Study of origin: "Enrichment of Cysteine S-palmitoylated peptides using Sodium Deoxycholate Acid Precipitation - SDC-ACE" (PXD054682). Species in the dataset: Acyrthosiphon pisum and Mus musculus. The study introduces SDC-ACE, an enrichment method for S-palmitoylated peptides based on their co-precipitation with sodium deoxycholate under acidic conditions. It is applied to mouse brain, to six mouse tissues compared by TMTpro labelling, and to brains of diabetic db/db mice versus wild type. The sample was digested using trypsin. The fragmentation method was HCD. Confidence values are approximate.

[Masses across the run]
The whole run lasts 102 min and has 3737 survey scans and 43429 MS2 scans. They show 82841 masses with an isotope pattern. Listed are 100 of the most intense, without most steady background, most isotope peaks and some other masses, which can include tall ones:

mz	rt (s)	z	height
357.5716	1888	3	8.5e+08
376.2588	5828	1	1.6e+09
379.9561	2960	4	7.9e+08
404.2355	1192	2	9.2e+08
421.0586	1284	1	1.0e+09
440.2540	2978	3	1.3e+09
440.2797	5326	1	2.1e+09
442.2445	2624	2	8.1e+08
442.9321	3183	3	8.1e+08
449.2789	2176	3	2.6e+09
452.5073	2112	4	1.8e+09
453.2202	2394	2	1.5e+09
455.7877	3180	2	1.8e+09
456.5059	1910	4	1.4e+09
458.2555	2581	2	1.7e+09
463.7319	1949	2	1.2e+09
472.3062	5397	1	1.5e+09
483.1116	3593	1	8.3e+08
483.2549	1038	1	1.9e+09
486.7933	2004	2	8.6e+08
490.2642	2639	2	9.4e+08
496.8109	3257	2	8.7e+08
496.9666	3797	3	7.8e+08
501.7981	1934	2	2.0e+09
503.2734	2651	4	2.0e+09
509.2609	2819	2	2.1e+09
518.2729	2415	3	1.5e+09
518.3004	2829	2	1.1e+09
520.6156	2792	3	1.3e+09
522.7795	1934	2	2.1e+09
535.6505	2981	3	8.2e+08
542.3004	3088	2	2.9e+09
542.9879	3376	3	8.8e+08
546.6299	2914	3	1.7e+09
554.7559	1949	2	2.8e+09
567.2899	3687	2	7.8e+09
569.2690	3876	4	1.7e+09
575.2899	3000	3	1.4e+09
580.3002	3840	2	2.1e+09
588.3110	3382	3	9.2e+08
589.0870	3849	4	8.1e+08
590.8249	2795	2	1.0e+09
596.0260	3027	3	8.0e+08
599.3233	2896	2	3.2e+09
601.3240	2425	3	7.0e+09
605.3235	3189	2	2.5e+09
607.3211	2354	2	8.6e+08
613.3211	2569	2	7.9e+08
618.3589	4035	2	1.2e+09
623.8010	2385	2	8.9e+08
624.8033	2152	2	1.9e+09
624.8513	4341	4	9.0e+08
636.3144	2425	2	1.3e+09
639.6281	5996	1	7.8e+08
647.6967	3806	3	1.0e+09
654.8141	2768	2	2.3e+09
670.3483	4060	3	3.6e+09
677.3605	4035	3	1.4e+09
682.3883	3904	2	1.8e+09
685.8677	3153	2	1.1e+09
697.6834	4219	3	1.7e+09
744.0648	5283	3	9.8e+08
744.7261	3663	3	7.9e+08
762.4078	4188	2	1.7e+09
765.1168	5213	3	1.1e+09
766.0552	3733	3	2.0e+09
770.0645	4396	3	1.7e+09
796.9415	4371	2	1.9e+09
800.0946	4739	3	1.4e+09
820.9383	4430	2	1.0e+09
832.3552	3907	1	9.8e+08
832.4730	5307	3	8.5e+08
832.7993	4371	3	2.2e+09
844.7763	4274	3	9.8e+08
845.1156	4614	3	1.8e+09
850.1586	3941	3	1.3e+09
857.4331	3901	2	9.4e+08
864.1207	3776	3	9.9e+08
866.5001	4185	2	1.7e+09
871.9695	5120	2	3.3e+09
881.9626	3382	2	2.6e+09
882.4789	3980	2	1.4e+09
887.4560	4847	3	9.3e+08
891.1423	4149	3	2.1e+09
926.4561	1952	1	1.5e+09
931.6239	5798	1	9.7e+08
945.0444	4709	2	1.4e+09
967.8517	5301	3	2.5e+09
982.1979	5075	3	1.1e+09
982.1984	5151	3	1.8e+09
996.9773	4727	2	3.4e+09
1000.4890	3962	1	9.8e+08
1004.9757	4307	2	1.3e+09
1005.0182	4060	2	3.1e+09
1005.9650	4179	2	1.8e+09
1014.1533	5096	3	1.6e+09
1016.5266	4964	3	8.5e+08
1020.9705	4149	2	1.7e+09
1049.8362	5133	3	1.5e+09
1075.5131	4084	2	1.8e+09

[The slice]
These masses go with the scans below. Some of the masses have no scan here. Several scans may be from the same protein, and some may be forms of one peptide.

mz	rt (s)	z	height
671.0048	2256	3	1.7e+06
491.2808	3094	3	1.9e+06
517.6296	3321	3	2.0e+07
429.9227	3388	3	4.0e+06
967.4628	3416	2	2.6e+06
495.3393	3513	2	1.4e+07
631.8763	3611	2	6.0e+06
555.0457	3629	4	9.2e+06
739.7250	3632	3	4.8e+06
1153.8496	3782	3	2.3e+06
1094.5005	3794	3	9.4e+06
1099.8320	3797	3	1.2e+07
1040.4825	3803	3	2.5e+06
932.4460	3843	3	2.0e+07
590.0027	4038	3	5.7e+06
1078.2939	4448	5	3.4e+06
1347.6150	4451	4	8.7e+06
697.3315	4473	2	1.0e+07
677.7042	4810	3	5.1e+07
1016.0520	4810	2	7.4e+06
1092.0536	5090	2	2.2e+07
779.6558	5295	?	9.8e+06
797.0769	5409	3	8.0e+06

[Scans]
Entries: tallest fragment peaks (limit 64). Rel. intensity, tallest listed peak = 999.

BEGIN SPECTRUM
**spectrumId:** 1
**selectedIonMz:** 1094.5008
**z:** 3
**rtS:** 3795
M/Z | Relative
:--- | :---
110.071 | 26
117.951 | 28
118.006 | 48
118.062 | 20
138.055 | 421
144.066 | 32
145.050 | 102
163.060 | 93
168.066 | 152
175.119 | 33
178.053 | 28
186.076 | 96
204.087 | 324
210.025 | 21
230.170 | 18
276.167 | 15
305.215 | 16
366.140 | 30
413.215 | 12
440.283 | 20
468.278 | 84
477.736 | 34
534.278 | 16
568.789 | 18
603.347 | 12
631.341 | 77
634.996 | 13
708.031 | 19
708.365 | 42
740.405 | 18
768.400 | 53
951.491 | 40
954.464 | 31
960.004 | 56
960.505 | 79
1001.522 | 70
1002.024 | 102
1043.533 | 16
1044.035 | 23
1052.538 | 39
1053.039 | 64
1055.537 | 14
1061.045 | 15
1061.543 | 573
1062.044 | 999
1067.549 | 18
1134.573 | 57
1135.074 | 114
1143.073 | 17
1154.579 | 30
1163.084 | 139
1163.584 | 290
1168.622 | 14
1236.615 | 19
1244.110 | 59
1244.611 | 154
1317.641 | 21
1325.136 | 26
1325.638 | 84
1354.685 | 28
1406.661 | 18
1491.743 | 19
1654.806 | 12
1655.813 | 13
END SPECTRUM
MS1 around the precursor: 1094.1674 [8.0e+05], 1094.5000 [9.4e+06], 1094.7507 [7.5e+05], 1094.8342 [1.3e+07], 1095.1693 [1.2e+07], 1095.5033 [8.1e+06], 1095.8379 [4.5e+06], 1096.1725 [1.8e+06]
Candidates, best first:
* (tmtpro)-YYHGELSYLN(HexNAc2Hex5Fuc1)VTR [probable]
From: Cathepsin D (Ctsd, P18242)
Explained peaks: 110.07 (imm(H)) | 138.06 (HexNAc fragment) | 144.07 (HexNAc fragment) | 168.07 (HexNAc-2H2O) | 175.12 (y1) | 186.08 (HexNAc-H2O) | 204.09 (HexNAc) | 276.17 (y2) | 305.22 (intact tag) | 366.14 (HexHexNAc) | 413.22 (b4++) | 440.28 (a1) | 468.28 (b1) | 477.74 (b5++) | 534.28 (b6++) | 568.79 (b7-H2O++) | 603.35 (a2) | 631.34 (b2) | 708.03 (Y1+++) | 708.37 (Y1+++ 13C) | 740.41 (a3) | 768.40 (b3) | 954.46 (b5) | 960.00 (Y0++) | 960.51 (Y0++ 13C) | 1061.54 (Y1++) | 1062.04 (Y1++ 13C) | 1067.55 (b6) | 1134.57 (y10-NH3) | 1154.58 (b7) | 1163.08 (Y2++) | 1163.58 (Y2++ 13C) | 1244.11 (Y3++) | 1244.61 (Y3++ 13C) | 1317.64 (b8) | 1325.14 (Y4++)

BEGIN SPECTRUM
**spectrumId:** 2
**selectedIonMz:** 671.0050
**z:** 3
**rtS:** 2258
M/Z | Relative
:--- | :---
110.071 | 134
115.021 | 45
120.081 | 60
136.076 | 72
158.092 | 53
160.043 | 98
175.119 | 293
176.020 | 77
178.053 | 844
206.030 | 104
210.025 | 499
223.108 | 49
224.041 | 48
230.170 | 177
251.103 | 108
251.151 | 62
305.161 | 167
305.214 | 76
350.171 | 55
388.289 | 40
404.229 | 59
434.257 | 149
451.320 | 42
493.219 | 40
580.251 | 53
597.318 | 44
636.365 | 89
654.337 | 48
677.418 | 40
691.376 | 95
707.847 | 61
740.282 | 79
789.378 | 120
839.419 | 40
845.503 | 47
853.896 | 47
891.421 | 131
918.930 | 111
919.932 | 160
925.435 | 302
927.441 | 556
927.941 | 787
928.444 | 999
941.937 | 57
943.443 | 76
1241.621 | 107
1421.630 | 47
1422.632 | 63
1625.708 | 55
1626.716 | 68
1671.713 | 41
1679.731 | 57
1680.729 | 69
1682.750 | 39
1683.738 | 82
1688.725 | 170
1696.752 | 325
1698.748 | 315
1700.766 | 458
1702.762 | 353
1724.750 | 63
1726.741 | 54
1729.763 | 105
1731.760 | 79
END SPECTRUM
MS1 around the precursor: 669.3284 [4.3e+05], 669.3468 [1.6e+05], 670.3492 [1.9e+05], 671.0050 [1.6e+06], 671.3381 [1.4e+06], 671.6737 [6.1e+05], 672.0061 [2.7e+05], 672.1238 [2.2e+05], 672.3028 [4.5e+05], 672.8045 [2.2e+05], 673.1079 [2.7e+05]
Candidates, best first:
* (tmtpro)-EYGGQK(tmtpro)C(cam)SAC(cam)SR [probable]
From: Delta-1-pyrroline-5-carboxylate dehydrogenase, mitochondrial (Aldh4a1, Q8CHT0)
Explained peaks: 136.08 (imm(Y)) | 158.09 (y1-NH3) | 175.12 (y1) | 305.21 (intact tag) | 434.26 (b1) | 493.22 (y4) | 580.25 (y5) | 597.32 (b2) | 636.37 (b6++) | 654.34 (b3) | 707.85 (y10++) | 740.28 (y6) | 789.38 (y11++) | 839.42 (b5)

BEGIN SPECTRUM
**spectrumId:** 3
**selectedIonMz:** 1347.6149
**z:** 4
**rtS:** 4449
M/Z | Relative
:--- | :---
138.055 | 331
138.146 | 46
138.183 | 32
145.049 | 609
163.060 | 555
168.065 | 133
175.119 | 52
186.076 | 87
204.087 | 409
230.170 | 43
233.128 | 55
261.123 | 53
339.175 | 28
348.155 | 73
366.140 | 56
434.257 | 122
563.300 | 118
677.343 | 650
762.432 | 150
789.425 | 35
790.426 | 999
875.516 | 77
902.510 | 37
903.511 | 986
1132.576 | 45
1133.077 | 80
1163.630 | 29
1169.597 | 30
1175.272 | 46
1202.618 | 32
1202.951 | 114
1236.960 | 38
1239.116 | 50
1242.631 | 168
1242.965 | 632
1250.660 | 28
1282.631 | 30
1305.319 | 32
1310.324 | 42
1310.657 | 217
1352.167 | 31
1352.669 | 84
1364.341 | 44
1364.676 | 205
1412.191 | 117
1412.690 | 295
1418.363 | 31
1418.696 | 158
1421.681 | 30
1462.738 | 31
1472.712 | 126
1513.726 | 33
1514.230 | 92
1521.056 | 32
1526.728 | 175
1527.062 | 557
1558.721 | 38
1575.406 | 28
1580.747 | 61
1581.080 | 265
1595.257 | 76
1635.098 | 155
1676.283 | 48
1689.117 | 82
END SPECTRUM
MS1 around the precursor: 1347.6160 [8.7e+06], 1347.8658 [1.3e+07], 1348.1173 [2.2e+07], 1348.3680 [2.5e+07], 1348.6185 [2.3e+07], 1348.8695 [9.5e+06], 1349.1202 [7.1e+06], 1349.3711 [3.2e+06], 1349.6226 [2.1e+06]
Candidates, best first:
* (tmtpro)-EENLIPYSPDVQVHAERFINYN(HexNAc2Hex9)QTVSR [probable]
From: ER membrane protein complex subunit 1 (Emc1, Q8C7X2)
Explained peaks: 138.06 (HexNAc fragment) | 168.07 (HexNAc-2H2O) | 175.12 (y1) | 186.08 (HexNAc-H2O) | 204.09 (HexNAc) | 233.13 (int(PY-CO)) | 261.12 (int(PY)) | 348.16 (int(PYS)) | 366.14 (HexHexNAc) | 434.26 (b1) | 563.30 (b2) | 677.34 (b3) | 762.43 (a4) | 790.43 (b4) | 875.52 (a5) | 903.51 (b5) | 1132.58 (b17-H2O++) | 1133.08 (b17-NH3++) | 1163.63 (b7) | 1242.63 (Y1+++) | 1242.97 (Y1+++ 13C) | 1250.66 (b8) | 1310.32 (Y2+++) | 1310.66 (y22++) | 1364.34 (Y3+++) | 1364.68 (Y3+++ 13C) | 1418.36 (Y4+++) | 1462.74 (b10)

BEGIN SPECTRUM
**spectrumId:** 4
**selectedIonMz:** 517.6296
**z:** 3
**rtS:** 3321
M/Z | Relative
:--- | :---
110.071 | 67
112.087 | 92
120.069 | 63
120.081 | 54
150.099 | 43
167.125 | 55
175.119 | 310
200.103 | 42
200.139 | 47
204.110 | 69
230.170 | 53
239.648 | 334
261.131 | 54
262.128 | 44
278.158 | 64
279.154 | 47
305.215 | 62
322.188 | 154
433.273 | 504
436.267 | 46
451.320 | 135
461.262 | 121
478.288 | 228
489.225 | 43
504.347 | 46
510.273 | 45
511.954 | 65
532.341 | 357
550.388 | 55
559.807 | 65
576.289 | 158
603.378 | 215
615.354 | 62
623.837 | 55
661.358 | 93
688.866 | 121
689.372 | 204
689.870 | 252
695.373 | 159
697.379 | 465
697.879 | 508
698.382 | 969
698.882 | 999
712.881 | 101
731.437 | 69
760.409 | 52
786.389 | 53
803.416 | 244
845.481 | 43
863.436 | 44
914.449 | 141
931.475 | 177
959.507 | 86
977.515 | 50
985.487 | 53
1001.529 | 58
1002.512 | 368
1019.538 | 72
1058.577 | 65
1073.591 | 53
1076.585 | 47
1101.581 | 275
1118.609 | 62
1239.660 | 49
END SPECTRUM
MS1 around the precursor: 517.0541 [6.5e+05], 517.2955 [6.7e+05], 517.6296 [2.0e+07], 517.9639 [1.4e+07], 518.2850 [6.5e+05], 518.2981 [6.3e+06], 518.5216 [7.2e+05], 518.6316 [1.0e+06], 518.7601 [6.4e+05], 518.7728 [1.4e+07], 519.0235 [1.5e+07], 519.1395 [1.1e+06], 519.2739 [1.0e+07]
Candidates, best first:
* (tmtpro)-QVAQNLDRFR [confident]
From: Delta-1-pyrroline-5-carboxylate dehydrogenase, mitochondrial (Aldh4a1, Q8CHT0)
Explained peaks: 112.09 (imm(R-NH3)) | 120.08 (imm(F)) | 175.12 (y1) | 200.10 (int(AQ)) | 239.65 (y3++) | 305.22 (intact tag) | 322.19 (y2) | 433.27 (b1) | 461.26 (y3-NH3) | 478.29 (y3) | 504.35 (a2) | 510.27 (y8++) | 511.95 (precursor-NH3+++) | 532.34 (b2) | 559.81 (y9++) | 576.29 (y4-NH3) | 603.38 (b3) | 615.35 (b8++) | 689.37 (y5-NH3) | 731.44 (b4) | 803.42 (y6-NH3) | 845.48 (b5) | 931.48 (y7-NH3) | 1001.53 (y8-H2O) | 1002.51 (y8-NH3) | 1019.54 (y8) | 1073.59 (b7) | 1101.58 (y9-NH3) | 1118.61 (y9)

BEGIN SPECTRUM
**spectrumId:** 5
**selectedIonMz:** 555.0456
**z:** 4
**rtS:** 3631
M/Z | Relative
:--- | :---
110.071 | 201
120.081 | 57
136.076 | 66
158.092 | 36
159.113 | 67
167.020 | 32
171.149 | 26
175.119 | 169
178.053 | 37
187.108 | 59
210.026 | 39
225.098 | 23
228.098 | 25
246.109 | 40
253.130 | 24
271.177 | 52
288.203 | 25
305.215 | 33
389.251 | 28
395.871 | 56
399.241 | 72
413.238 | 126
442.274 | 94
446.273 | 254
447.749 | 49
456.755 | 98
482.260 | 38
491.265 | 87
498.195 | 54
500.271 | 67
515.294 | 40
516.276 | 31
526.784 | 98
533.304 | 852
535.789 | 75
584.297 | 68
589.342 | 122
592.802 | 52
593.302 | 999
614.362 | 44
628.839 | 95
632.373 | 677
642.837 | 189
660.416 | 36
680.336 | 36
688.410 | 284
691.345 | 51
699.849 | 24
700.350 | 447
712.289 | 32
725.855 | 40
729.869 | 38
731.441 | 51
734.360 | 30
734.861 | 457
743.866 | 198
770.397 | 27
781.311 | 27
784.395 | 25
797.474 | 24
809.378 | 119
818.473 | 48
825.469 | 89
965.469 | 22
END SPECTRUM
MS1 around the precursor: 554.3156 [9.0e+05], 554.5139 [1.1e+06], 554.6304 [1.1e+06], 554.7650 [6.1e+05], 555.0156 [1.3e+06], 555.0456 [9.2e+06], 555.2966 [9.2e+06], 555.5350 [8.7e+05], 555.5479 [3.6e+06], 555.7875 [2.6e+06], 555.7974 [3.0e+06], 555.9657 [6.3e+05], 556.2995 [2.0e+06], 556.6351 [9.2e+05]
Candidates, best first:
* (tmtpro)-HFVHSSADVDSVVSGTLR [confident]
From: Delta-1-pyrroline-5-carboxylate dehydrogenase, mitochondrial (Aldh4a1, Q8CHT0)
Explained peaks: 110.07 (imm(H)) | 120.08 (imm(F)) | 158.09 (y1-NH3) | 159.11 (int(SV-CO)) | 175.12 (y1) | 187.11 (int(SV)) | 225.10 (int(HS)) | 228.10 (int(SSA-H2O)) | 246.11 (int(SSA)) | 271.18 (y2-NH3) | 288.20 (y2) | 305.22 (intact tag) | 389.25 (y3) | 395.87 (b8+++) | 413.24 (b4++) | 442.27 (b1) | 446.27 (y4) | 447.75 (b5-H2O++) | 456.76 (b5++) | 491.27 (b6-H2O++) | 500.27 (b6++) | 515.29 (y5-H2O) | 516.28 (y5-NH3) | 526.78 (b7-H2O++) | 533.30 (y5) | 535.79 (b7++) | 584.30 (b8-H2O++) | 589.34 (b2) | 593.30 (b8++) | 614.36 (y6-H2O) | 632.37 (y6) | 642.84 (b9++) | 660.42 (a3) | 688.41 (b3) | 691.35 (b10-H2O++) | 700.35 (b10++) | 731.44 (y7) | 734.86 (b11-H2O++) | 743.87 (b11++) | 784.40 (b12-H2O++) | 797.47 (a4) | 818.47 (y8) | 825.47 (b4)

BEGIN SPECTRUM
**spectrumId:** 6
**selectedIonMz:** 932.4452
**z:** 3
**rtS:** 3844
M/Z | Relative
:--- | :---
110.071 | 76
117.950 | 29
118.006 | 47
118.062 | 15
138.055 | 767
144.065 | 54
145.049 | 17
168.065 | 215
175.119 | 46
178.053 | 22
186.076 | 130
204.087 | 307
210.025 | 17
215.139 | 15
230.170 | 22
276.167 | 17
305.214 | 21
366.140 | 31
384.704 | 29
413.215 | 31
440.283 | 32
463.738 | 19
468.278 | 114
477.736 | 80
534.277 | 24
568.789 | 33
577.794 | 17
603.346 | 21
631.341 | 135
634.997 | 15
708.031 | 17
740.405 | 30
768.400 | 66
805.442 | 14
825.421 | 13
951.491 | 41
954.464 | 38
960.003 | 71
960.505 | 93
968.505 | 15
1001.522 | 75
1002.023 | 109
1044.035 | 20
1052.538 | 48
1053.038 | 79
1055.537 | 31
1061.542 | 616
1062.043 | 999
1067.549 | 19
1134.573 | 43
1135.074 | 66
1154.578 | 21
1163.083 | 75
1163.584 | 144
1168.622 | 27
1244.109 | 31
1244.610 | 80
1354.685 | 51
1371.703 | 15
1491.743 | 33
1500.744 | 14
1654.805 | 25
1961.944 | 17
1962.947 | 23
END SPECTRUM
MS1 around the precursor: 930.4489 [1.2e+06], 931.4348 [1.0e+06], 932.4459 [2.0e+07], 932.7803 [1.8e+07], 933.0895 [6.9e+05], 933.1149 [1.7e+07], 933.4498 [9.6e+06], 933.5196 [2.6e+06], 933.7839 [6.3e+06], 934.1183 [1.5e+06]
Candidates, best first:
* (tmtpro)-YYHGELSYLN(HexNAc2Hex2Fuc1)VTR [probable]
From: Cathepsin D (Ctsd, P18242)
Explained peaks: 110.07 (imm(H)) | 138.06 (HexNAc fragment) | 144.07 (HexNAc fragment) | 168.07 (HexNAc-2H2O) | 175.12 (y1) | 186.08 (HexNAc-H2O) | 204.09 (HexNAc) | 276.17 (y2) | 305.21 (intact tag) | 366.14 (HexHexNAc) | 384.70 (b3++) | 413.22 (b4++) | 440.28 (a1) | 468.28 (b1) | 477.74 (b5++) | 534.28 (b6++) | 568.79 (b7-H2O++) | 577.79 (b7++) | 603.35 (a2) | 631.34 (b2) | 708.03 (Y1+++) | 740.41 (a3) | 768.40 (b3) | 825.42 (b4) | 954.46 (b5) | 960.00 (Y0++) | 960.51 (Y0++ 13C) | 1061.54 (Y1++) | 1062.04 (Y1++ 13C) | 1067.55 (b6) | 1134.57 (y10-NH3) | 1154.58 (b7) | 1163.08 (Y2++) | 1163.58 (Y2++ 13C) | 1244.11 (Y3++) | 1244.61 (Y3++ 13C)

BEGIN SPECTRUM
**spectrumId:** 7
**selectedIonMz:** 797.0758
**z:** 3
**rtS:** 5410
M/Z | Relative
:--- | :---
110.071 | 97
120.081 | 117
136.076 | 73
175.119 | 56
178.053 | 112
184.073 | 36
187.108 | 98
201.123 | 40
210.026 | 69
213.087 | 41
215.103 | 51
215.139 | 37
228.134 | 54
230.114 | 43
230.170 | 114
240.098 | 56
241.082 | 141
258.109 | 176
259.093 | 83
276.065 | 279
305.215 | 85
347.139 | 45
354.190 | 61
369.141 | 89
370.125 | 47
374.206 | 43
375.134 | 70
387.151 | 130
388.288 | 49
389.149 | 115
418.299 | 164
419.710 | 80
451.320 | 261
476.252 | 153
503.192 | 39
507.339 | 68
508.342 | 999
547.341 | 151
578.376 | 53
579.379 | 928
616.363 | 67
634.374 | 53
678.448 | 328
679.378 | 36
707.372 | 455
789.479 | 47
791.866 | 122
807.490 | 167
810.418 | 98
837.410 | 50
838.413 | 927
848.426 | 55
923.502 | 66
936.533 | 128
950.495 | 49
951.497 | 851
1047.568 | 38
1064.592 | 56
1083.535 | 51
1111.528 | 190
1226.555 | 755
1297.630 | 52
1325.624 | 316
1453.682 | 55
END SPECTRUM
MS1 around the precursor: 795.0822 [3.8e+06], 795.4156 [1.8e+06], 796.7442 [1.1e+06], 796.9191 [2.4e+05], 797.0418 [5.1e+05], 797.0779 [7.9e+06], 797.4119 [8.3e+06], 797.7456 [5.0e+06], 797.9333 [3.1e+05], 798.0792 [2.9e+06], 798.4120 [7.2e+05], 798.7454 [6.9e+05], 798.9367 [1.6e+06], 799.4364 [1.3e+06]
Candidates, best first:
* (tmtpro)-IEC(cam)MLC(cam)DVQEEVAGK(tmtpro) [confident]
From: Protein mono-ADP-ribosyltransferase PARP9 (Parp9, Q8CAS9)
Explained peaks: 187.11 (int(DV-CO)) | 215.10 (int(DV)) | 228.13 (int(VQ)) | 230.11 (int(QE-CO)) | 240.10 (int(QE-H2O)) | 241.08 (int(EE-H2O)) | 258.11 (int(QE)) | 259.09 (int(EE)) | 276.07 (int(C(cam)D)) | 305.22 (intact tag) | 369.14 (int(QEE-H2O)) | 375.13 (int(C(cam)DV)) | 387.15 (int(QEE)) | 389.15 (int(LC(cam)D)) | 418.30 (b1) | 451.32 (y1) | 503.19 (int(C(cam)DVQ)) | 508.34 (y2) | 547.34 (b2) | 579.38 (y3) | 678.45 (y4) | 679.38 (a3) | 707.37 (b3) | 789.48 (y5-H2O) | 807.49 (y5) | 810.42 (a4) | 838.41 (b4) | 923.50 (a5) | 936.53 (y6) | 951.50 (b5) | 1047.57 (y7-NH3) | 1064.59 (y7) | 1083.54 (a6) | 1111.53 (b6) | 1226.56 (b7) | 1297.63 (a8) | 1325.62 (b8) | 1453.68 (b9)

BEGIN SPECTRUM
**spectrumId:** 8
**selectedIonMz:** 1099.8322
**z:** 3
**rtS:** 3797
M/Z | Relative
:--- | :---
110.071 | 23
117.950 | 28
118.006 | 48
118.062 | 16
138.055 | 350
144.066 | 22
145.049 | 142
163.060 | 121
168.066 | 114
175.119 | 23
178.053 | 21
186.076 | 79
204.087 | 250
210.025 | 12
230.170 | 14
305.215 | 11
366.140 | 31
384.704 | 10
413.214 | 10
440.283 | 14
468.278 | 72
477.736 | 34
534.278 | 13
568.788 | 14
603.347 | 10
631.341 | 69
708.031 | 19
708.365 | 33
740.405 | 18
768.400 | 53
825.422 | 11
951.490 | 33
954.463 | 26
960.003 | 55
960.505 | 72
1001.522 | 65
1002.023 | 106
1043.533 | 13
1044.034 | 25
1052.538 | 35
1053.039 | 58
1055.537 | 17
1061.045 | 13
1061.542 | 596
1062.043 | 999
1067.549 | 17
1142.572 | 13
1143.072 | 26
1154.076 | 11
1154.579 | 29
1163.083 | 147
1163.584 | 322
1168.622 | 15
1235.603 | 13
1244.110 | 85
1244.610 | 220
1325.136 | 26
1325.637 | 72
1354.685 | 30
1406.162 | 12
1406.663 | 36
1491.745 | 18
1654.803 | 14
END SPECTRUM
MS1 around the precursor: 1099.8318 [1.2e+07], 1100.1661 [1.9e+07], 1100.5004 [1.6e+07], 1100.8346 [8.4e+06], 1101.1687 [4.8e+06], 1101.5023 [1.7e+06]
Candidates, best first:
* (tmtpro)-YYHGELSYLN(HexNAc2Hex6)VTR [probable]
From: Cathepsin D (Ctsd, P18242)
Explained peaks: 110.07 (imm(H)) | 138.06 (HexNAc fragment) | 144.07 (HexNAc fragment) | 168.07 (HexNAc-2H2O) | 175.12 (y1) | 186.08 (HexNAc-H2O) | 204.09 (HexNAc) | 305.22 (intact tag) | 366.14 (HexHexNAc) | 384.70 (b3++) | 413.21 (b4++) | 440.28 (a1) | 468.28 (b1) | 477.74 (b5++) | 534.28 (b6++) | 568.79 (b7-H2O++) | 603.35 (a2) | 631.34 (b2) | 708.03 (Y1+++) | 708.37 (Y1+++ 13C) | 740.41 (a3) | 768.40 (b3) | 825.42 (b4) | 954.46 (b5) | 960.00 (Y0++) | 960.51 (Y0++ 13C) | 1061.54 (Y1++) | 1062.04 (Y1++ 13C) | 1067.55 (b6) | 1154.58 (b7) | 1163.08 (Y2++) | 1163.58 (Y2++ 13C) | 1244.11 (Y3++) | 1244.61 (Y3++ 13C) | 1325.14 (Y4++) | 1325.64 (Y4++ 13C) | 1406.16 (Y5++) | 1406.66 (Y5++ 13C)

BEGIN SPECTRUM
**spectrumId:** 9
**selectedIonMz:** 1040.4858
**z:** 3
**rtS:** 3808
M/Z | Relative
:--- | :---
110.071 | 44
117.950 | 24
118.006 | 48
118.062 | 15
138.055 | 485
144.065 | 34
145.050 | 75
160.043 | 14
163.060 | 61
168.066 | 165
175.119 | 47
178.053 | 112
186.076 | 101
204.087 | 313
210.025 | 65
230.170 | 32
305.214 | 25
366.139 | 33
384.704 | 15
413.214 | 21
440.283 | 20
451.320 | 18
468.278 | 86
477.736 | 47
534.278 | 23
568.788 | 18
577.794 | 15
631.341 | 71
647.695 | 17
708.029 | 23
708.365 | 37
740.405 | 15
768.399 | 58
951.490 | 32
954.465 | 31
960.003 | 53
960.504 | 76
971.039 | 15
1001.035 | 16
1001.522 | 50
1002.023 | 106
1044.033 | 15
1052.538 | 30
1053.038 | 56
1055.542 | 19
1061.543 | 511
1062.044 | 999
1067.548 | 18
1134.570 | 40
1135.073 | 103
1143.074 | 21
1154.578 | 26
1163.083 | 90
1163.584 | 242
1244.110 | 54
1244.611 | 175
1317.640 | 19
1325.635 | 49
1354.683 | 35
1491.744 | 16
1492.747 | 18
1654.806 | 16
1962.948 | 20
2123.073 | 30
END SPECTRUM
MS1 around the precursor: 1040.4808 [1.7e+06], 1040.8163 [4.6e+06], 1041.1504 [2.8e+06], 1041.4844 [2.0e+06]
Candidates, best first:
* (tmtpro)-YYHGELSYLN(HexNAc2Hex4Fuc1)VTR [probable]
From: Cathepsin D (Ctsd, P18242)
Explained peaks: 110.07 (imm(H)) | 138.06 (HexNAc fragment) | 144.07 (HexNAc fragment) | 168.07 (HexNAc-2H2O) | 175.12 (y1) | 186.08 (HexNAc-H2O) | 204.09 (HexNAc) | 305.21 (intact tag) | 366.14 (HexHexNAc) | 384.70 (b3++) | 413.21 (b4++) | 440.28 (a1) | 468.28 (b1) | 477.74 (b5++) | 534.28 (b6++) | 568.79 (b7-H2O++) | 577.79 (b7++) | 631.34 (b2) | 708.03 (Y1+++) | 708.37 (Y1+++ 13C) | 740.41 (a3) | 768.40 (b3) | 954.47 (b5) | 960.00 (Y0++) | 960.50 (Y0++ 13C) | 1061.54 (Y1++) | 1062.04 (Y1++ 13C) | 1067.55 (b6) | 1134.57 (y10-NH3) | 1154.58 (b7) | 1163.08 (Y2++) | 1163.58 (Y2++ 13C) | 1244.11 (Y3++) | 1317.64 (b8)

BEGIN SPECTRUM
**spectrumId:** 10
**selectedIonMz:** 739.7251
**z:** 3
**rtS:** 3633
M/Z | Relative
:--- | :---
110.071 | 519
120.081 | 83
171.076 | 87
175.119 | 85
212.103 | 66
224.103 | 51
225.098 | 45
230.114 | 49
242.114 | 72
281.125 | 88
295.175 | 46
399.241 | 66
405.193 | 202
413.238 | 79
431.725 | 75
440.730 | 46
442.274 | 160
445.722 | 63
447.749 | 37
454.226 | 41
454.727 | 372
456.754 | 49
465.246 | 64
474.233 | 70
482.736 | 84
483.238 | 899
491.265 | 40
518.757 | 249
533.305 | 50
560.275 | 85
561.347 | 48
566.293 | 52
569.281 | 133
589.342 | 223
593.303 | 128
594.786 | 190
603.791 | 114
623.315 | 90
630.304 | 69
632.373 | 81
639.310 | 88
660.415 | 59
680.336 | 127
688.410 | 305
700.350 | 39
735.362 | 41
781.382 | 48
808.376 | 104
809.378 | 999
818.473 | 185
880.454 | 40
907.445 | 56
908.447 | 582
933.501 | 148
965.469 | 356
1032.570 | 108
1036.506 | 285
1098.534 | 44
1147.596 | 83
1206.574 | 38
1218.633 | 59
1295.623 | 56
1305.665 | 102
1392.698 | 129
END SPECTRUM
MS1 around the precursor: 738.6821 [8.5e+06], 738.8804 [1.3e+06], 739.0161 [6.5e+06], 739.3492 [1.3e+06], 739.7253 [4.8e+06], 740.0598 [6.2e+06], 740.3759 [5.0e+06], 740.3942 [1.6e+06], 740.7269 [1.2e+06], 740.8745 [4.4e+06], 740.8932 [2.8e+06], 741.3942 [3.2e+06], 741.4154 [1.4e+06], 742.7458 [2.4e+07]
Same neutral mass as scan 5, in a different charge state and at about the same time. Recurring here: scan 5's b4++, b5++, b8++, b10++, y1, y5, y6 and y8.
Candidates, best first:
* (tmtpro)-HFVHSSADVDSVVSGTLR [confident]
From: Delta-1-pyrroline-5-carboxylate dehydrogenase, mitochondrial (Aldh4a1, Q8CHT0)
Explained peaks: 110.07 (imm(H)) | 120.08 (imm(F)) | 175.12 (y1) | 295.18 (b2++) | 413.24 (b4++) | 442.27 (b1) | 447.75 (b5-H2O++) | 456.75 (b5++) | 491.27 (b6-H2O++) | 533.31 (y5) | 561.35 (a2) | 589.34 (b2) | 593.30 (b8++) | 632.37 (y6) | 660.42 (a3) | 688.41 (b3) | 700.35 (b10++) | 818.47 (y8) | 933.50 (y9) | 1032.57 (y10) | 1147.60 (y11) | 1218.63 (y12) | 1305.67 (y13) | 1392.70 (y14)

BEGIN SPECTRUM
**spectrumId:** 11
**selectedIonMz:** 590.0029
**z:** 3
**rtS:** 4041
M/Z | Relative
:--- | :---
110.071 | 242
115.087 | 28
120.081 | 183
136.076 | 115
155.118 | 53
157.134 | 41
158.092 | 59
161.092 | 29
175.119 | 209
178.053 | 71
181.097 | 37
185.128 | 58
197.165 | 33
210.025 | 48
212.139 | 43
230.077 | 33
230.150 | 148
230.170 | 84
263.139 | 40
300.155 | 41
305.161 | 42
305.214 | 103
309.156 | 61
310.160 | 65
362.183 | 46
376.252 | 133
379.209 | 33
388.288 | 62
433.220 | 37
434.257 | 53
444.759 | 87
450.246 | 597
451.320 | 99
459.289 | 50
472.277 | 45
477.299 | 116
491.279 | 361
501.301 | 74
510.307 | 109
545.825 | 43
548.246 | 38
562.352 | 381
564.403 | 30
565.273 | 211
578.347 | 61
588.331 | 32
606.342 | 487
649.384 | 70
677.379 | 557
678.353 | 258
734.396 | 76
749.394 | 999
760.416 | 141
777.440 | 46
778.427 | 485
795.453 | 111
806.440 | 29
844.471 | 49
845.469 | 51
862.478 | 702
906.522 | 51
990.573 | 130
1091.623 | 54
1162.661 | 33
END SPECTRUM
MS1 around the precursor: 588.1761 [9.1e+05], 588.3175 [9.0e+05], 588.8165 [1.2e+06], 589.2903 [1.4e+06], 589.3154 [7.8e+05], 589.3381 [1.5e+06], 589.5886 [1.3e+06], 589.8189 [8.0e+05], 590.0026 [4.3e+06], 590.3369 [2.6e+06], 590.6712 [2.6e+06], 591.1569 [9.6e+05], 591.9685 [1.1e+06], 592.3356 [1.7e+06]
Candidates, best first:
* ATEATK(tmtpro)IAIDAGFR [confident]
From: Estradiol 17 beta-dehydrogenase 5 (Akr1c6, P70694)
Explained peaks: 120.08 (imm(F)) | 157.13 (int(IA-CO)) | 158.09 (y1-NH3) | 175.12 (y1) | 185.13 (int(IA)) | 300.16 (int(AID)) | 305.16 (y2-NH3) | 305.21 (intact tag) | 362.18 (y3-NH3) | 379.21 (y3) | 433.22 (y4-NH3) | 444.76 (b6-H2O++) | 450.25 (y4) | 501.30 (b7-H2O++) | 510.31 (b7++) | 545.83 (b8++) | 548.25 (y5-NH3) | 565.27 (y5) | 678.35 (y6) | 749.39 (y7) | 844.47 (y8-H2O) | 845.47 (y8-H2O 13C) | 862.48 (y8) | 906.52 (b6)

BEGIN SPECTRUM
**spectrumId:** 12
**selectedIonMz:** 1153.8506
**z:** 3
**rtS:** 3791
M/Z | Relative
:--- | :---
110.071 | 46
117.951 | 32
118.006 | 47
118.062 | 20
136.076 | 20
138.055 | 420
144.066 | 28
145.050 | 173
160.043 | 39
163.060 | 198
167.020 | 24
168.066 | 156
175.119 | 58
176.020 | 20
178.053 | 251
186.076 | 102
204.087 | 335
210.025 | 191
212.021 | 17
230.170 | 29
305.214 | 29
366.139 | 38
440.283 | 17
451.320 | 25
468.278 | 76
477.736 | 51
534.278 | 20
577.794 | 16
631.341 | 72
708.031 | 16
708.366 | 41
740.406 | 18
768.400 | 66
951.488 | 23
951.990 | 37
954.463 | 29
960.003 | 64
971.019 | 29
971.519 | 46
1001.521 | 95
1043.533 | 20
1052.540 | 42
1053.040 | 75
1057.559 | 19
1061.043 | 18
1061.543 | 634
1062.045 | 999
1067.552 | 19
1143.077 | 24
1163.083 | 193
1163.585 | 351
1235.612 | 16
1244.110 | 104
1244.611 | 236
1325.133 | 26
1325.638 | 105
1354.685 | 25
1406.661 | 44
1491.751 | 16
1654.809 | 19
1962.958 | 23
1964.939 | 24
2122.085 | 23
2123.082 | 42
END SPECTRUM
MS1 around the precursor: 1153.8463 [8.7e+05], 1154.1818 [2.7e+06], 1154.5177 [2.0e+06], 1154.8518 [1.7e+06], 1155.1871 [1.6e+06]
Candidates, best first:
* (tmtpro)-YYHGELSYLN(HexNAc2Hex7)VTR [probable]
From: Cathepsin D (Ctsd, P18242)
Explained peaks: 110.07 (imm(H)) | 136.08 (imm(Y)) | 138.06 (HexNAc fragment) | 144.07 (HexNAc fragment) | 168.07 (HexNAc-2H2O) | 175.12 (y1) | 186.08 (HexNAc-H2O) | 204.09 (HexNAc) | 305.21 (intact tag) | 366.14 (HexHexNAc) | 440.28 (a1) | 468.28 (b1) | 477.74 (b5++) | 534.28 (b6++) | 577.79 (b7++) | 631.34 (b2) | 708.03 (Y1+++) | 740.41 (a3) | 768.40 (b3) | 954.46 (b5) | 960.00 (Y0++) | 1061.54 (Y1++) | 1062.05 (Y1++ 13C) | 1067.55 (b6) | 1163.08 (Y2++) | 1163.59 (Y2++ 13C) | 1244.11 (Y3++) | 1244.61 (Y3++ 13C) | 1325.13 (Y4++) | 2122.09 (Y1) | 2123.08 (Y1 13C)

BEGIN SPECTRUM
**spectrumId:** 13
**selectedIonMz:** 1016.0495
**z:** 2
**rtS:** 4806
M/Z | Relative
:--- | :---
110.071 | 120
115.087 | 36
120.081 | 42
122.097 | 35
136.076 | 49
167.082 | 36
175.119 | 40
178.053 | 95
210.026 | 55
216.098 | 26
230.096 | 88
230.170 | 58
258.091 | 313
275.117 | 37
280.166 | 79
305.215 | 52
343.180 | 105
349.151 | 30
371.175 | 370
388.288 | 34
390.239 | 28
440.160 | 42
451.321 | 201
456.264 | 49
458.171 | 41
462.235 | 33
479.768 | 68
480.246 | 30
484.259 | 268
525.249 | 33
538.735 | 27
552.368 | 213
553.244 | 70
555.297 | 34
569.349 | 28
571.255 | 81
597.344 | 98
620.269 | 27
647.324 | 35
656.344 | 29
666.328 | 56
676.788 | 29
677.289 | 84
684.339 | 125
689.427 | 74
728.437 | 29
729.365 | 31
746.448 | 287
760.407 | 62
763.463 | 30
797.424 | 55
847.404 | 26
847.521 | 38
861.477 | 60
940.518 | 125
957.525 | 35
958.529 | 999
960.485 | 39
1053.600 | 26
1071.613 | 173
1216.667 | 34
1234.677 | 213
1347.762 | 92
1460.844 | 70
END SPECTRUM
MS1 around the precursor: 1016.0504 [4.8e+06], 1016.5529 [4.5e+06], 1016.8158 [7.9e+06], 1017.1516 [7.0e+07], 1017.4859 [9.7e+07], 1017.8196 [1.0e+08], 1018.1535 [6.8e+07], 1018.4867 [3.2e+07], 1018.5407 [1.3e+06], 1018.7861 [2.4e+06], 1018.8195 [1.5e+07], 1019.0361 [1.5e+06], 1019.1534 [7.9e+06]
Candidates, best first:
* EAPC(cam)ILIYIPDGHTK(tmtpro) [confident]
From: Bifunctional glutamate/proline--tRNA ligase (Eprs1, Q8CGC7)
Explained peaks: 110.07 (imm(H)) | 136.08 (imm(Y)) | 230.10 (int(PC(cam)-CO)) | 258.09 (int(PC(cam))) | 305.22 (intact tag) | 371.18 (int(PC(cam)I)) | 390.24 (int(LIY)) | 440.16 (b4-H2O) | 451.32 (y1) | 458.17 (b4) | 484.26 (int(PC(cam)IL)) | 552.37 (y2) | 553.24 (b5-H2O) | 571.26 (b5) | 597.34 (int(PC(cam)ILI)) | 656.34 (a6) | 666.33 (b6-H2O) | 684.34 (b6) | 689.43 (y3) | 728.44 (y4-H2O) | 746.45 (y4) | 760.41 (int(PC(cam)ILIY)) | 797.42 (b7) | 861.48 (y5) | 940.52 (y6-H2O) | 958.53 (y6) | 960.49 (b8) | 1053.60 (y7-H2O) | 1071.61 (y7) | 1216.67 (y8-H2O) | 1234.68 (y8) | 1347.76 (y9) | 1460.84 (y10)

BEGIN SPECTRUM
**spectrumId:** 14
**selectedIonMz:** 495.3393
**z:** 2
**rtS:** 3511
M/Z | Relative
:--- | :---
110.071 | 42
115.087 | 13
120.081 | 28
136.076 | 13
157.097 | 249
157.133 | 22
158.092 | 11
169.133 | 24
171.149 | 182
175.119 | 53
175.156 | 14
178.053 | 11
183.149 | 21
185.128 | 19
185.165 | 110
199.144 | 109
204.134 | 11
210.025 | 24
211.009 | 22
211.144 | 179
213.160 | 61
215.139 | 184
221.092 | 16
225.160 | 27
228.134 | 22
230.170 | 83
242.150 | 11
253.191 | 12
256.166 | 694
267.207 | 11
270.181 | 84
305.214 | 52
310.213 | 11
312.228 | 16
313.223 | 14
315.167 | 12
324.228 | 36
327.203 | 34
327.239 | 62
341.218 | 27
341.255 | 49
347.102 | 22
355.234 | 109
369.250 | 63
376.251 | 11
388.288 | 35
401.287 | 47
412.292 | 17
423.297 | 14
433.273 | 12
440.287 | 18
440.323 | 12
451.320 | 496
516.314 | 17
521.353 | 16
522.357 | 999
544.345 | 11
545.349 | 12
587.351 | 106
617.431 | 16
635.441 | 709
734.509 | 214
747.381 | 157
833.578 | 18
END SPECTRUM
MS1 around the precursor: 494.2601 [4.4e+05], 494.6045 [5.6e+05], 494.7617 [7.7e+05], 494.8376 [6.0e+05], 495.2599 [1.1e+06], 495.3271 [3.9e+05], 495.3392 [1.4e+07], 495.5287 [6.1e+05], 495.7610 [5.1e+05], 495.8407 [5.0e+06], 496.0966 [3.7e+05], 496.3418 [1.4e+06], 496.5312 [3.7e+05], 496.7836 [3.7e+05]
Candidates, best first:
* GVVVLAK(tmtpro) [confident]
From: Estradiol 17 beta-dehydrogenase 5 (Akr1c6, P70694)
Explained peaks: 157.10 (b2) | 157.13 (int(LA-CO)) | 171.15 (int(VV-CO)) | 185.13 (int(LA)) | 185.17 (int(VL-CO)) | 199.14 (int(VV)) | 213.16 (int(VL)) | 256.17 (b3) | 305.21 (intact tag) | 312.23 (int(VVL)) | 327.24 (a4) | 355.23 (b4) | 451.32 (y1) | 522.36 (y2) | 617.43 (y3-H2O) | 635.44 (y3) | 734.51 (y4) | 833.58 (y5)

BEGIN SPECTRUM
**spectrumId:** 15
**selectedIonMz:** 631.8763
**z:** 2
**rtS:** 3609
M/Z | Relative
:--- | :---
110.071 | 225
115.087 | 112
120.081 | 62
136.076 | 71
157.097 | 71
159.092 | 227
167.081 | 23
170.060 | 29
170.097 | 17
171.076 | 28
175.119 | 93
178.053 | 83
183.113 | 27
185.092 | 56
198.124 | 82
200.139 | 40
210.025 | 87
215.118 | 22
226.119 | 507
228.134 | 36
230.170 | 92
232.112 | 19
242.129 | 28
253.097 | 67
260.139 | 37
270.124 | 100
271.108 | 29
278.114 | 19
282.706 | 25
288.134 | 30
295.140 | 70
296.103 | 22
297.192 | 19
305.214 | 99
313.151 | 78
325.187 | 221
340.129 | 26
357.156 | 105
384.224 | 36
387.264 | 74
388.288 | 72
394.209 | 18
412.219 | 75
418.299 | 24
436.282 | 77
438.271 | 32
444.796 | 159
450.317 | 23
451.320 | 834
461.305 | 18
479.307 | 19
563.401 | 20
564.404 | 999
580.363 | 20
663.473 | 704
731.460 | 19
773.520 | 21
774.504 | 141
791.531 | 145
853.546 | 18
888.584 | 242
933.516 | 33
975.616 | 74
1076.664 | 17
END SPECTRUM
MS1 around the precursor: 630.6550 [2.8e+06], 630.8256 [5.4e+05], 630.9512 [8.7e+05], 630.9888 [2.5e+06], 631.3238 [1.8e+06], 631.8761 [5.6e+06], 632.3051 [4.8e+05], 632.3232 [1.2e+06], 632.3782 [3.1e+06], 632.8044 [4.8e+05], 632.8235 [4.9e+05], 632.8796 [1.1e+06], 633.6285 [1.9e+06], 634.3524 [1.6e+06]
Candidates, best first:
* WTSPQVIK(tmtpro) [confident]
From: Delta-1-pyrroline-5-carboxylate dehydrogenase, mitochondrial (Aldh4a1, Q8CHT0)
Explained peaks: 157.10 (int(SP-CO)) | 159.09 (imm(W)) | 167.08 (int(SP-H2O)) | 185.09 (int(SP)) | 198.12 (int(PQ-CO)) | 200.14 (int(QV-CO)) | 226.12 (int(PQ)) | 228.13 (int(QV)) | 260.14 (a2) | 270.12 (b2-H2O) | 288.13 (b2) | 295.14 (int(SPQ-H2O)) | 305.21 (intact tag) | 313.15 (int(SPQ)) | 325.19 (int(PQV)) | 357.16 (b3-H2O) | 412.22 (int(SPQV)) | 436.28 (y5-NH3++) | 438.27 (int(PQVI)) | 444.80 (y5++) | 451.32 (y1) | 479.31 (y6-H2O++) | 564.40 (y2) | 663.47 (y3) | 773.52 (y4-H2O) | 774.50 (y4-NH3) | 791.53 (y4) | 888.58 (y5) | 975.62 (y6) | 1076.66 (y7)

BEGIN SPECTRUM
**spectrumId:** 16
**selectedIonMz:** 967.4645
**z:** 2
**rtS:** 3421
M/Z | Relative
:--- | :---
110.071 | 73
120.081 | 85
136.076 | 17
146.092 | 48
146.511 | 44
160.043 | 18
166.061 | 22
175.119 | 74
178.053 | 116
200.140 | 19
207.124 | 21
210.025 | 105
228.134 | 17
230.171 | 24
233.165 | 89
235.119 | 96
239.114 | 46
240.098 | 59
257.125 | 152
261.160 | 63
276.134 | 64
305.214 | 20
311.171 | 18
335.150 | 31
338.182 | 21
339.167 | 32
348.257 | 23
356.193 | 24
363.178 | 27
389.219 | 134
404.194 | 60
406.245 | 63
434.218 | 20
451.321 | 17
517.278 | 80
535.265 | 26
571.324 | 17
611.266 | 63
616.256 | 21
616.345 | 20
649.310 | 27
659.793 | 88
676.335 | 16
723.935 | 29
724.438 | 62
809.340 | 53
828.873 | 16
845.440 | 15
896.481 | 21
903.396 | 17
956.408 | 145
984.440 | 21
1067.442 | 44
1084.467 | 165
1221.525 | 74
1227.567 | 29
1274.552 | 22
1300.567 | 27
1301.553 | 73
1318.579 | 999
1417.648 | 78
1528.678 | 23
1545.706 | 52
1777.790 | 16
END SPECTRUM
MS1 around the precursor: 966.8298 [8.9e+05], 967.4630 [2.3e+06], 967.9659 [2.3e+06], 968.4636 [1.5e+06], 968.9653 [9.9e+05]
Candidates, best first:
* LFQQVPHQFC(cam)NTVC(cam)R [confident]
From: Protein mono-ADP-ribosyltransferase PARP9 (Parp9, Q8CAS9)
Explained peaks: 110.07 (imm(H)) | 120.08 (imm(F)) | 175.12 (y1) | 200.14 (int(QV-CO)) | 207.12 (int(PH-CO)) | 228.13 (int(QV)) | 233.17 (a2) | 235.12 (int(PH)) | 257.13 (int(QQ)) | 261.16 (b2) | 276.13 (int(FQ)) | 335.15 (y2) | 356.19 (int(QQV)) | 363.18 (int(PHQ)) | 389.22 (b3) | 404.19 (int(FQQ)) | 434.22 (y3) | 517.28 (b4) | 535.27 (y4) | 611.27 (y9++) | 616.35 (b5) | 649.31 (y5) | 659.79 (y10++) | 809.34 (y6) | 828.87 (y13-NH3++) | 956.41 (y7) | 1067.44 (y8-NH3) | 1084.47 (y8) | 1221.53 (y9) | 1300.57 (y10-H2O) | 1301.55 (y10-NH3) | 1318.58 (y10) | 1417.65 (y11) | 1528.68 (y12-NH3) | 1545.71 (y12)

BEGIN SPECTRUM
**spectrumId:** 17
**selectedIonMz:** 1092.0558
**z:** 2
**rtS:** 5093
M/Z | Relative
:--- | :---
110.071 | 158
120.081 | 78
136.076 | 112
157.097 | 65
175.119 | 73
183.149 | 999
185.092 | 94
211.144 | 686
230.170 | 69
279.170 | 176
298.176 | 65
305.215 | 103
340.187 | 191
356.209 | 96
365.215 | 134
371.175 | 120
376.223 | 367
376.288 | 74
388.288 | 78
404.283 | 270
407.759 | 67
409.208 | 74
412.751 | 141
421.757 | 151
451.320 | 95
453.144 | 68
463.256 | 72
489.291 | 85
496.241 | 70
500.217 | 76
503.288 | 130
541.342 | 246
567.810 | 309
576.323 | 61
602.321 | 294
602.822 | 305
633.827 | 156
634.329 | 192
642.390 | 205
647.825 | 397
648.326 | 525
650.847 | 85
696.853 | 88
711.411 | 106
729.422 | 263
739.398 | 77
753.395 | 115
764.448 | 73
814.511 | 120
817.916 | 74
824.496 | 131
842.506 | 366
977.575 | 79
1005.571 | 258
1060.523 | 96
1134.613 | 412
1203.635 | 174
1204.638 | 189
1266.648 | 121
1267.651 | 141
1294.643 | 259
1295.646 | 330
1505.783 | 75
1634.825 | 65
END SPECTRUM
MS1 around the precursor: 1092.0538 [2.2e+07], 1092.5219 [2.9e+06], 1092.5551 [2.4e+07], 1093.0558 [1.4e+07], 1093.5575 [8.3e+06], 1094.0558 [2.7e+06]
Candidates, best first:
* (tmtpro)-VHTSLYEC(cam)PIESSPLF [confident]
From: Laminin subunit alpha-4 (Lama4, P97927)
Explained peaks: 110.07 (imm(H)) | 120.08 (imm(F)) | 136.08 (imm(Y)) | 279.17 (y2) | 298.18 (int(SPL)) | 305.22 (intact tag) | 340.19 (int(PIE)) | 371.18 (int(C(cam)PI)) | 376.22 (y3) | 376.29 (a1) | 404.28 (b1) | 453.14 (int(YEC(cam))) | 463.26 (y4) | 500.22 (int(EC(cam)PI)) | 541.34 (b2) | 642.39 (b3) | 647.83 (b8++) | 648.33 (b8++ 13C) | 711.41 (b4-H2O) | 729.42 (b4) | 814.51 (a5) | 824.50 (b5-H2O) | 842.51 (b5) | 977.58 (a6) | 1005.57 (b6) | 1134.61 (b7) | 1266.65 (a8) | 1267.65 (a8 13C) | 1294.64 (b8) | 1295.65 (b8 13C)

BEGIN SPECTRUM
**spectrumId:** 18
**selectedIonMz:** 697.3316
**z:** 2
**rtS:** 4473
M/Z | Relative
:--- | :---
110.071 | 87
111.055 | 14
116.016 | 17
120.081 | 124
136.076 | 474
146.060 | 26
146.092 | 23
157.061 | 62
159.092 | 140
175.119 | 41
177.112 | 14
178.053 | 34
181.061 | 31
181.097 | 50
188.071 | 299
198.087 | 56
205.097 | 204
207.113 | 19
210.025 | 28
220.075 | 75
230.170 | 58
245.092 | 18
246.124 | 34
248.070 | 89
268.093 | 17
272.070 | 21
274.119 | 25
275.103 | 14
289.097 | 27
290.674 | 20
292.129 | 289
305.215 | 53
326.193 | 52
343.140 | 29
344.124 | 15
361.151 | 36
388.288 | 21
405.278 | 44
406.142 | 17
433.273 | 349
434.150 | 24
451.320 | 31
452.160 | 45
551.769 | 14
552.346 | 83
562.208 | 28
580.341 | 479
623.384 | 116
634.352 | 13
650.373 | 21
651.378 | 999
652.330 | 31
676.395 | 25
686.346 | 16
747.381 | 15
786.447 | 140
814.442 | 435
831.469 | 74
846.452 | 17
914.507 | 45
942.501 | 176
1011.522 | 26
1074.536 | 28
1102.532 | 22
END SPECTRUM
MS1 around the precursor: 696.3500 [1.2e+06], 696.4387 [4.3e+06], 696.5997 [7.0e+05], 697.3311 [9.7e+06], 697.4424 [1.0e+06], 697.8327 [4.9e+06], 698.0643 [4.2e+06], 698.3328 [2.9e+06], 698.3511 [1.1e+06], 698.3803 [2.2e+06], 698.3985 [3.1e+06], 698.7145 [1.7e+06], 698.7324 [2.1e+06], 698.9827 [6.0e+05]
Candidates, best first:
* (tmtpro)-QFAYQC(cam)SW [confident]
From: Bifunctional glutamate/proline--tRNA ligase (Eprs1, Q8CGC7)
Explained peaks: 120.08 (imm(F)) | 136.08 (imm(Y)) | 159.09 (imm(W)) | 205.10 (y1) | 220.08 (int(C(cam)S-CO)) | 248.07 (int(C(cam)S)) | 274.12 (y2-H2O) | 289.10 (int(QC(cam))) | 292.13 (y2) | 305.22 (intact tag) | 405.28 (a1) | 433.27 (b1) | 434.15 (y3-H2O) | 452.16 (y3) | 552.35 (a2) | 562.21 (y4-H2O) | 580.34 (b2) | 623.38 (a3) | 634.35 (b3-NH3) | 651.38 (b3) | 786.45 (a4) | 814.44 (b4) | 914.51 (a5) | 942.50 (b5) | 1074.54 (a6) | 1102.53 (b6)

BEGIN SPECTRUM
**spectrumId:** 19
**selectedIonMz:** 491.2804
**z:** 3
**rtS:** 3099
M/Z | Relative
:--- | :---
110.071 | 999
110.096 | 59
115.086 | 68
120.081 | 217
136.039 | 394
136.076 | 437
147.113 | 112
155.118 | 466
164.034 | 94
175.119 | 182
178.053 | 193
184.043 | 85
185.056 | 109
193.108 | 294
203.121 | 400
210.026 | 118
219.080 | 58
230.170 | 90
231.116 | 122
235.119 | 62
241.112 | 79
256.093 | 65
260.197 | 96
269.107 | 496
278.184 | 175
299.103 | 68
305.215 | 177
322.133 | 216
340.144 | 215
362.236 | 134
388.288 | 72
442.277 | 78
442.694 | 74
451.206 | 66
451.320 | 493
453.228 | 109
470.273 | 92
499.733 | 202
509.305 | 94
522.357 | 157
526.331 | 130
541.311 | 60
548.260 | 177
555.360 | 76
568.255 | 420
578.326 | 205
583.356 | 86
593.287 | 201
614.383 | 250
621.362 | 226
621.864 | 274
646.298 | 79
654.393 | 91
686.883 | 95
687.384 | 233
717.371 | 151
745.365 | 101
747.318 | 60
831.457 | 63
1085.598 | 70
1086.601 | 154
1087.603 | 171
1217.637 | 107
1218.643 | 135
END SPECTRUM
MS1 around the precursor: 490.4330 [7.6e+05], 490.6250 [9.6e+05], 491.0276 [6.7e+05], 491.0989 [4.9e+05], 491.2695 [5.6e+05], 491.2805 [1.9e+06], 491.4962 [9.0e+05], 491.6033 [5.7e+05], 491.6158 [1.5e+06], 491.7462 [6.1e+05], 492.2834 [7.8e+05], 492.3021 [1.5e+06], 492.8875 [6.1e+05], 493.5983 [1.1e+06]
Candidates, best first:
* VMGDRSVLYK(tmtpro) [confident]
From: ER membrane protein complex subunit 1 (Emc1, Q8C7X2)
Explained peaks: 136.08 (imm(Y)) | 203.12 (a2) | 231.12 (b2) | 305.22 (intact tag) | 451.32 (y1) | 526.33 (y6-H2O++) | 614.38 (y2) | 621.36 (y8++) | 621.86 (y8++ 13C) | 646.30 (b6) | 686.88 (y9++) | 717.37 (a7) | 745.37 (b7)

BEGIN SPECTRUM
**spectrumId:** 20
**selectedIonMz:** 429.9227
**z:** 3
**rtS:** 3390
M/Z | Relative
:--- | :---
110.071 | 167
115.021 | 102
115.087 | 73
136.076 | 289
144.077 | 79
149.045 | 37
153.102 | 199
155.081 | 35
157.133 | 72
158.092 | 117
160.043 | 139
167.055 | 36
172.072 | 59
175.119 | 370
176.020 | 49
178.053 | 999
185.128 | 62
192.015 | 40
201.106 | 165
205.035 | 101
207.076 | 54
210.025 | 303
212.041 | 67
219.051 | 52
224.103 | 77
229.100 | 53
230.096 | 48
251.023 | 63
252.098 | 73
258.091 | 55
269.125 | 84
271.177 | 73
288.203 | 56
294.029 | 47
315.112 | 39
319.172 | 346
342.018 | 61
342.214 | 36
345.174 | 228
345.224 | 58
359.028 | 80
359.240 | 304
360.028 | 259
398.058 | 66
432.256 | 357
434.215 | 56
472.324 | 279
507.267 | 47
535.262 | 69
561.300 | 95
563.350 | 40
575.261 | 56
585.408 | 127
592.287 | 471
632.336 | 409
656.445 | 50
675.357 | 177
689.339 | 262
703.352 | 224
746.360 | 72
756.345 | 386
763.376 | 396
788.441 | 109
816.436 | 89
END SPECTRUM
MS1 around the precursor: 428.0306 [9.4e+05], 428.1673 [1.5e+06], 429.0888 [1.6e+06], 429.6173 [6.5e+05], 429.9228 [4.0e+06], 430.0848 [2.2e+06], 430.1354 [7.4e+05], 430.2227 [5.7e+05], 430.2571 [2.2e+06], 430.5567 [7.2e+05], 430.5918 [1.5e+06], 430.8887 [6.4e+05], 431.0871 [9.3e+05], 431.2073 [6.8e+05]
Candidates, best first:
* YNRTPALIALR [confident]
From: Estradiol 17 beta-dehydrogenase 5 (Akr1c6, P70694) (or a close relative)
Explained peaks: 136.08 (imm(Y)) | 158.09 (y1-NH3) | 175.12 (y1) | 271.18 (y2-NH3) | 288.20 (y2) | 342.21 (y3-NH3) | 359.24 (y3) | 434.22 (b3) | 472.32 (y4) | 507.27 (a4) | 535.26 (b4) | 585.41 (y5) | 656.45 (y6) | 675.36 (a6) | 703.35 (b6) | 788.44 (a7) | 816.44 (b7)

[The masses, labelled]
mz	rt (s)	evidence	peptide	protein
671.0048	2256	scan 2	(tmtpro)-EYGGQK(tmtpro)C(cam)SAC(cam)SR	Aldh4a1
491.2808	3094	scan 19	VMGDRSVLYK(tmtpro)	Emc1
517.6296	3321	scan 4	(tmtpro)-QVAQNLDRFR	Aldh4a1
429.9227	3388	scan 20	YNRTPALIALR	Akr1c6 (or a close relative)
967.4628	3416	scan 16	LFQQVPHQFC(cam)NTVC(cam)R	Parp9
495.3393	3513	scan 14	GVVVLAK(tmtpro)	Akr1c6
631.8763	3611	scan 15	WTSPQVIK(tmtpro)	Aldh4a1
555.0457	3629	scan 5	(tmtpro)-HFVHSSADVDSVVSGTLR	Aldh4a1
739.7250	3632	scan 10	(tmtpro)-HFVHSSADVDSVVSGTLR	Aldh4a1
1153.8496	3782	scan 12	(tmtpro)-YYHGELSYLN(HexNAc2Hex7)VTR	Ctsd
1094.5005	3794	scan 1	(tmtpro)-YYHGELSYLN(HexNAc2Hex5Fuc1)VTR	Ctsd
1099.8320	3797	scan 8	(tmtpro)-YYHGELSYLN(HexNAc2Hex6)VTR	Ctsd
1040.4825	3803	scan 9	(tmtpro)-YYHGELSYLN(HexNAc2Hex4Fuc1)VTR	Ctsd
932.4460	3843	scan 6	(tmtpro)-YYHGELSYLN(HexNAc2Hex2Fuc1)VTR	Ctsd
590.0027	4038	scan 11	ATEATK(tmtpro)IAIDAGFR	Akr1c6
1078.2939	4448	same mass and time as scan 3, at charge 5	(tmtpro)-EENLIPYSPDVQVHAERFINYN(HexNAc2Hex9)QTVSR	Emc1
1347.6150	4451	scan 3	(tmtpro)-EENLIPYSPDVQVHAERFINYN(HexNAc2Hex9)QTVSR	Emc1
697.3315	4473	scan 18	(tmtpro)-QFAYQC(cam)SW	Eprs1
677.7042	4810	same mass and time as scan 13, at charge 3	EAPC(cam)ILIYIPDGHTK(tmtpro)	Eprs1
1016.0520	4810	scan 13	EAPC(cam)ILIYIPDGHTK(tmtpro)	Eprs1
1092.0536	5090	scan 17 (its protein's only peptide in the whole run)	(tmtpro)-VHTSLYEC(cam)PIESSPLF	Lama4 (rests on one peptide)
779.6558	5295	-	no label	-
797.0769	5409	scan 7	(tmtpro)-IEC(cam)MLC(cam)DVQEEVAGK(tmtpro)	Parp9

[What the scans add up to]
- Scans 2, 4, 5, 10 and 15: 4 peptides of Delta-1-pyrroline-5-carboxylate dehydrogenase, mitochondrial (Aldh4a1, Q8CHT0). These scans cover residues 296-305, 320-337, 341-352 and 540-547 of its 562 residues.
- Scans 3 and 19: 2 peptides of ER membrane protein complex subunit 1 (Emc1, Q8C7X2). These scans cover residues 729-738 and 896-922 of its 997 residues.
- Scans 7 and 16: 2 peptides of Protein mono-ADP-ribosyltransferase PARP9 (Parp9, Q8CAS9). These scans cover residues 608-622 and 710-724 of its 866 residues.
- Scans 11, 14 and 20: 3 peptides of Estradiol 17 beta-dehydrogenase 5 (Akr1c6, P70694). These scans cover residues 34-47, 248-258 and 264-270 of its 323 residues. 1 of the peptides could also come from a close relative.
- Scans 13 and 18: 2 peptides of Bifunctional glutamate/proline--tRNA ligase (Eprs1, Q8CGC7). These scans cover residues 694-708 and 1266-1273 of its 1512 residues.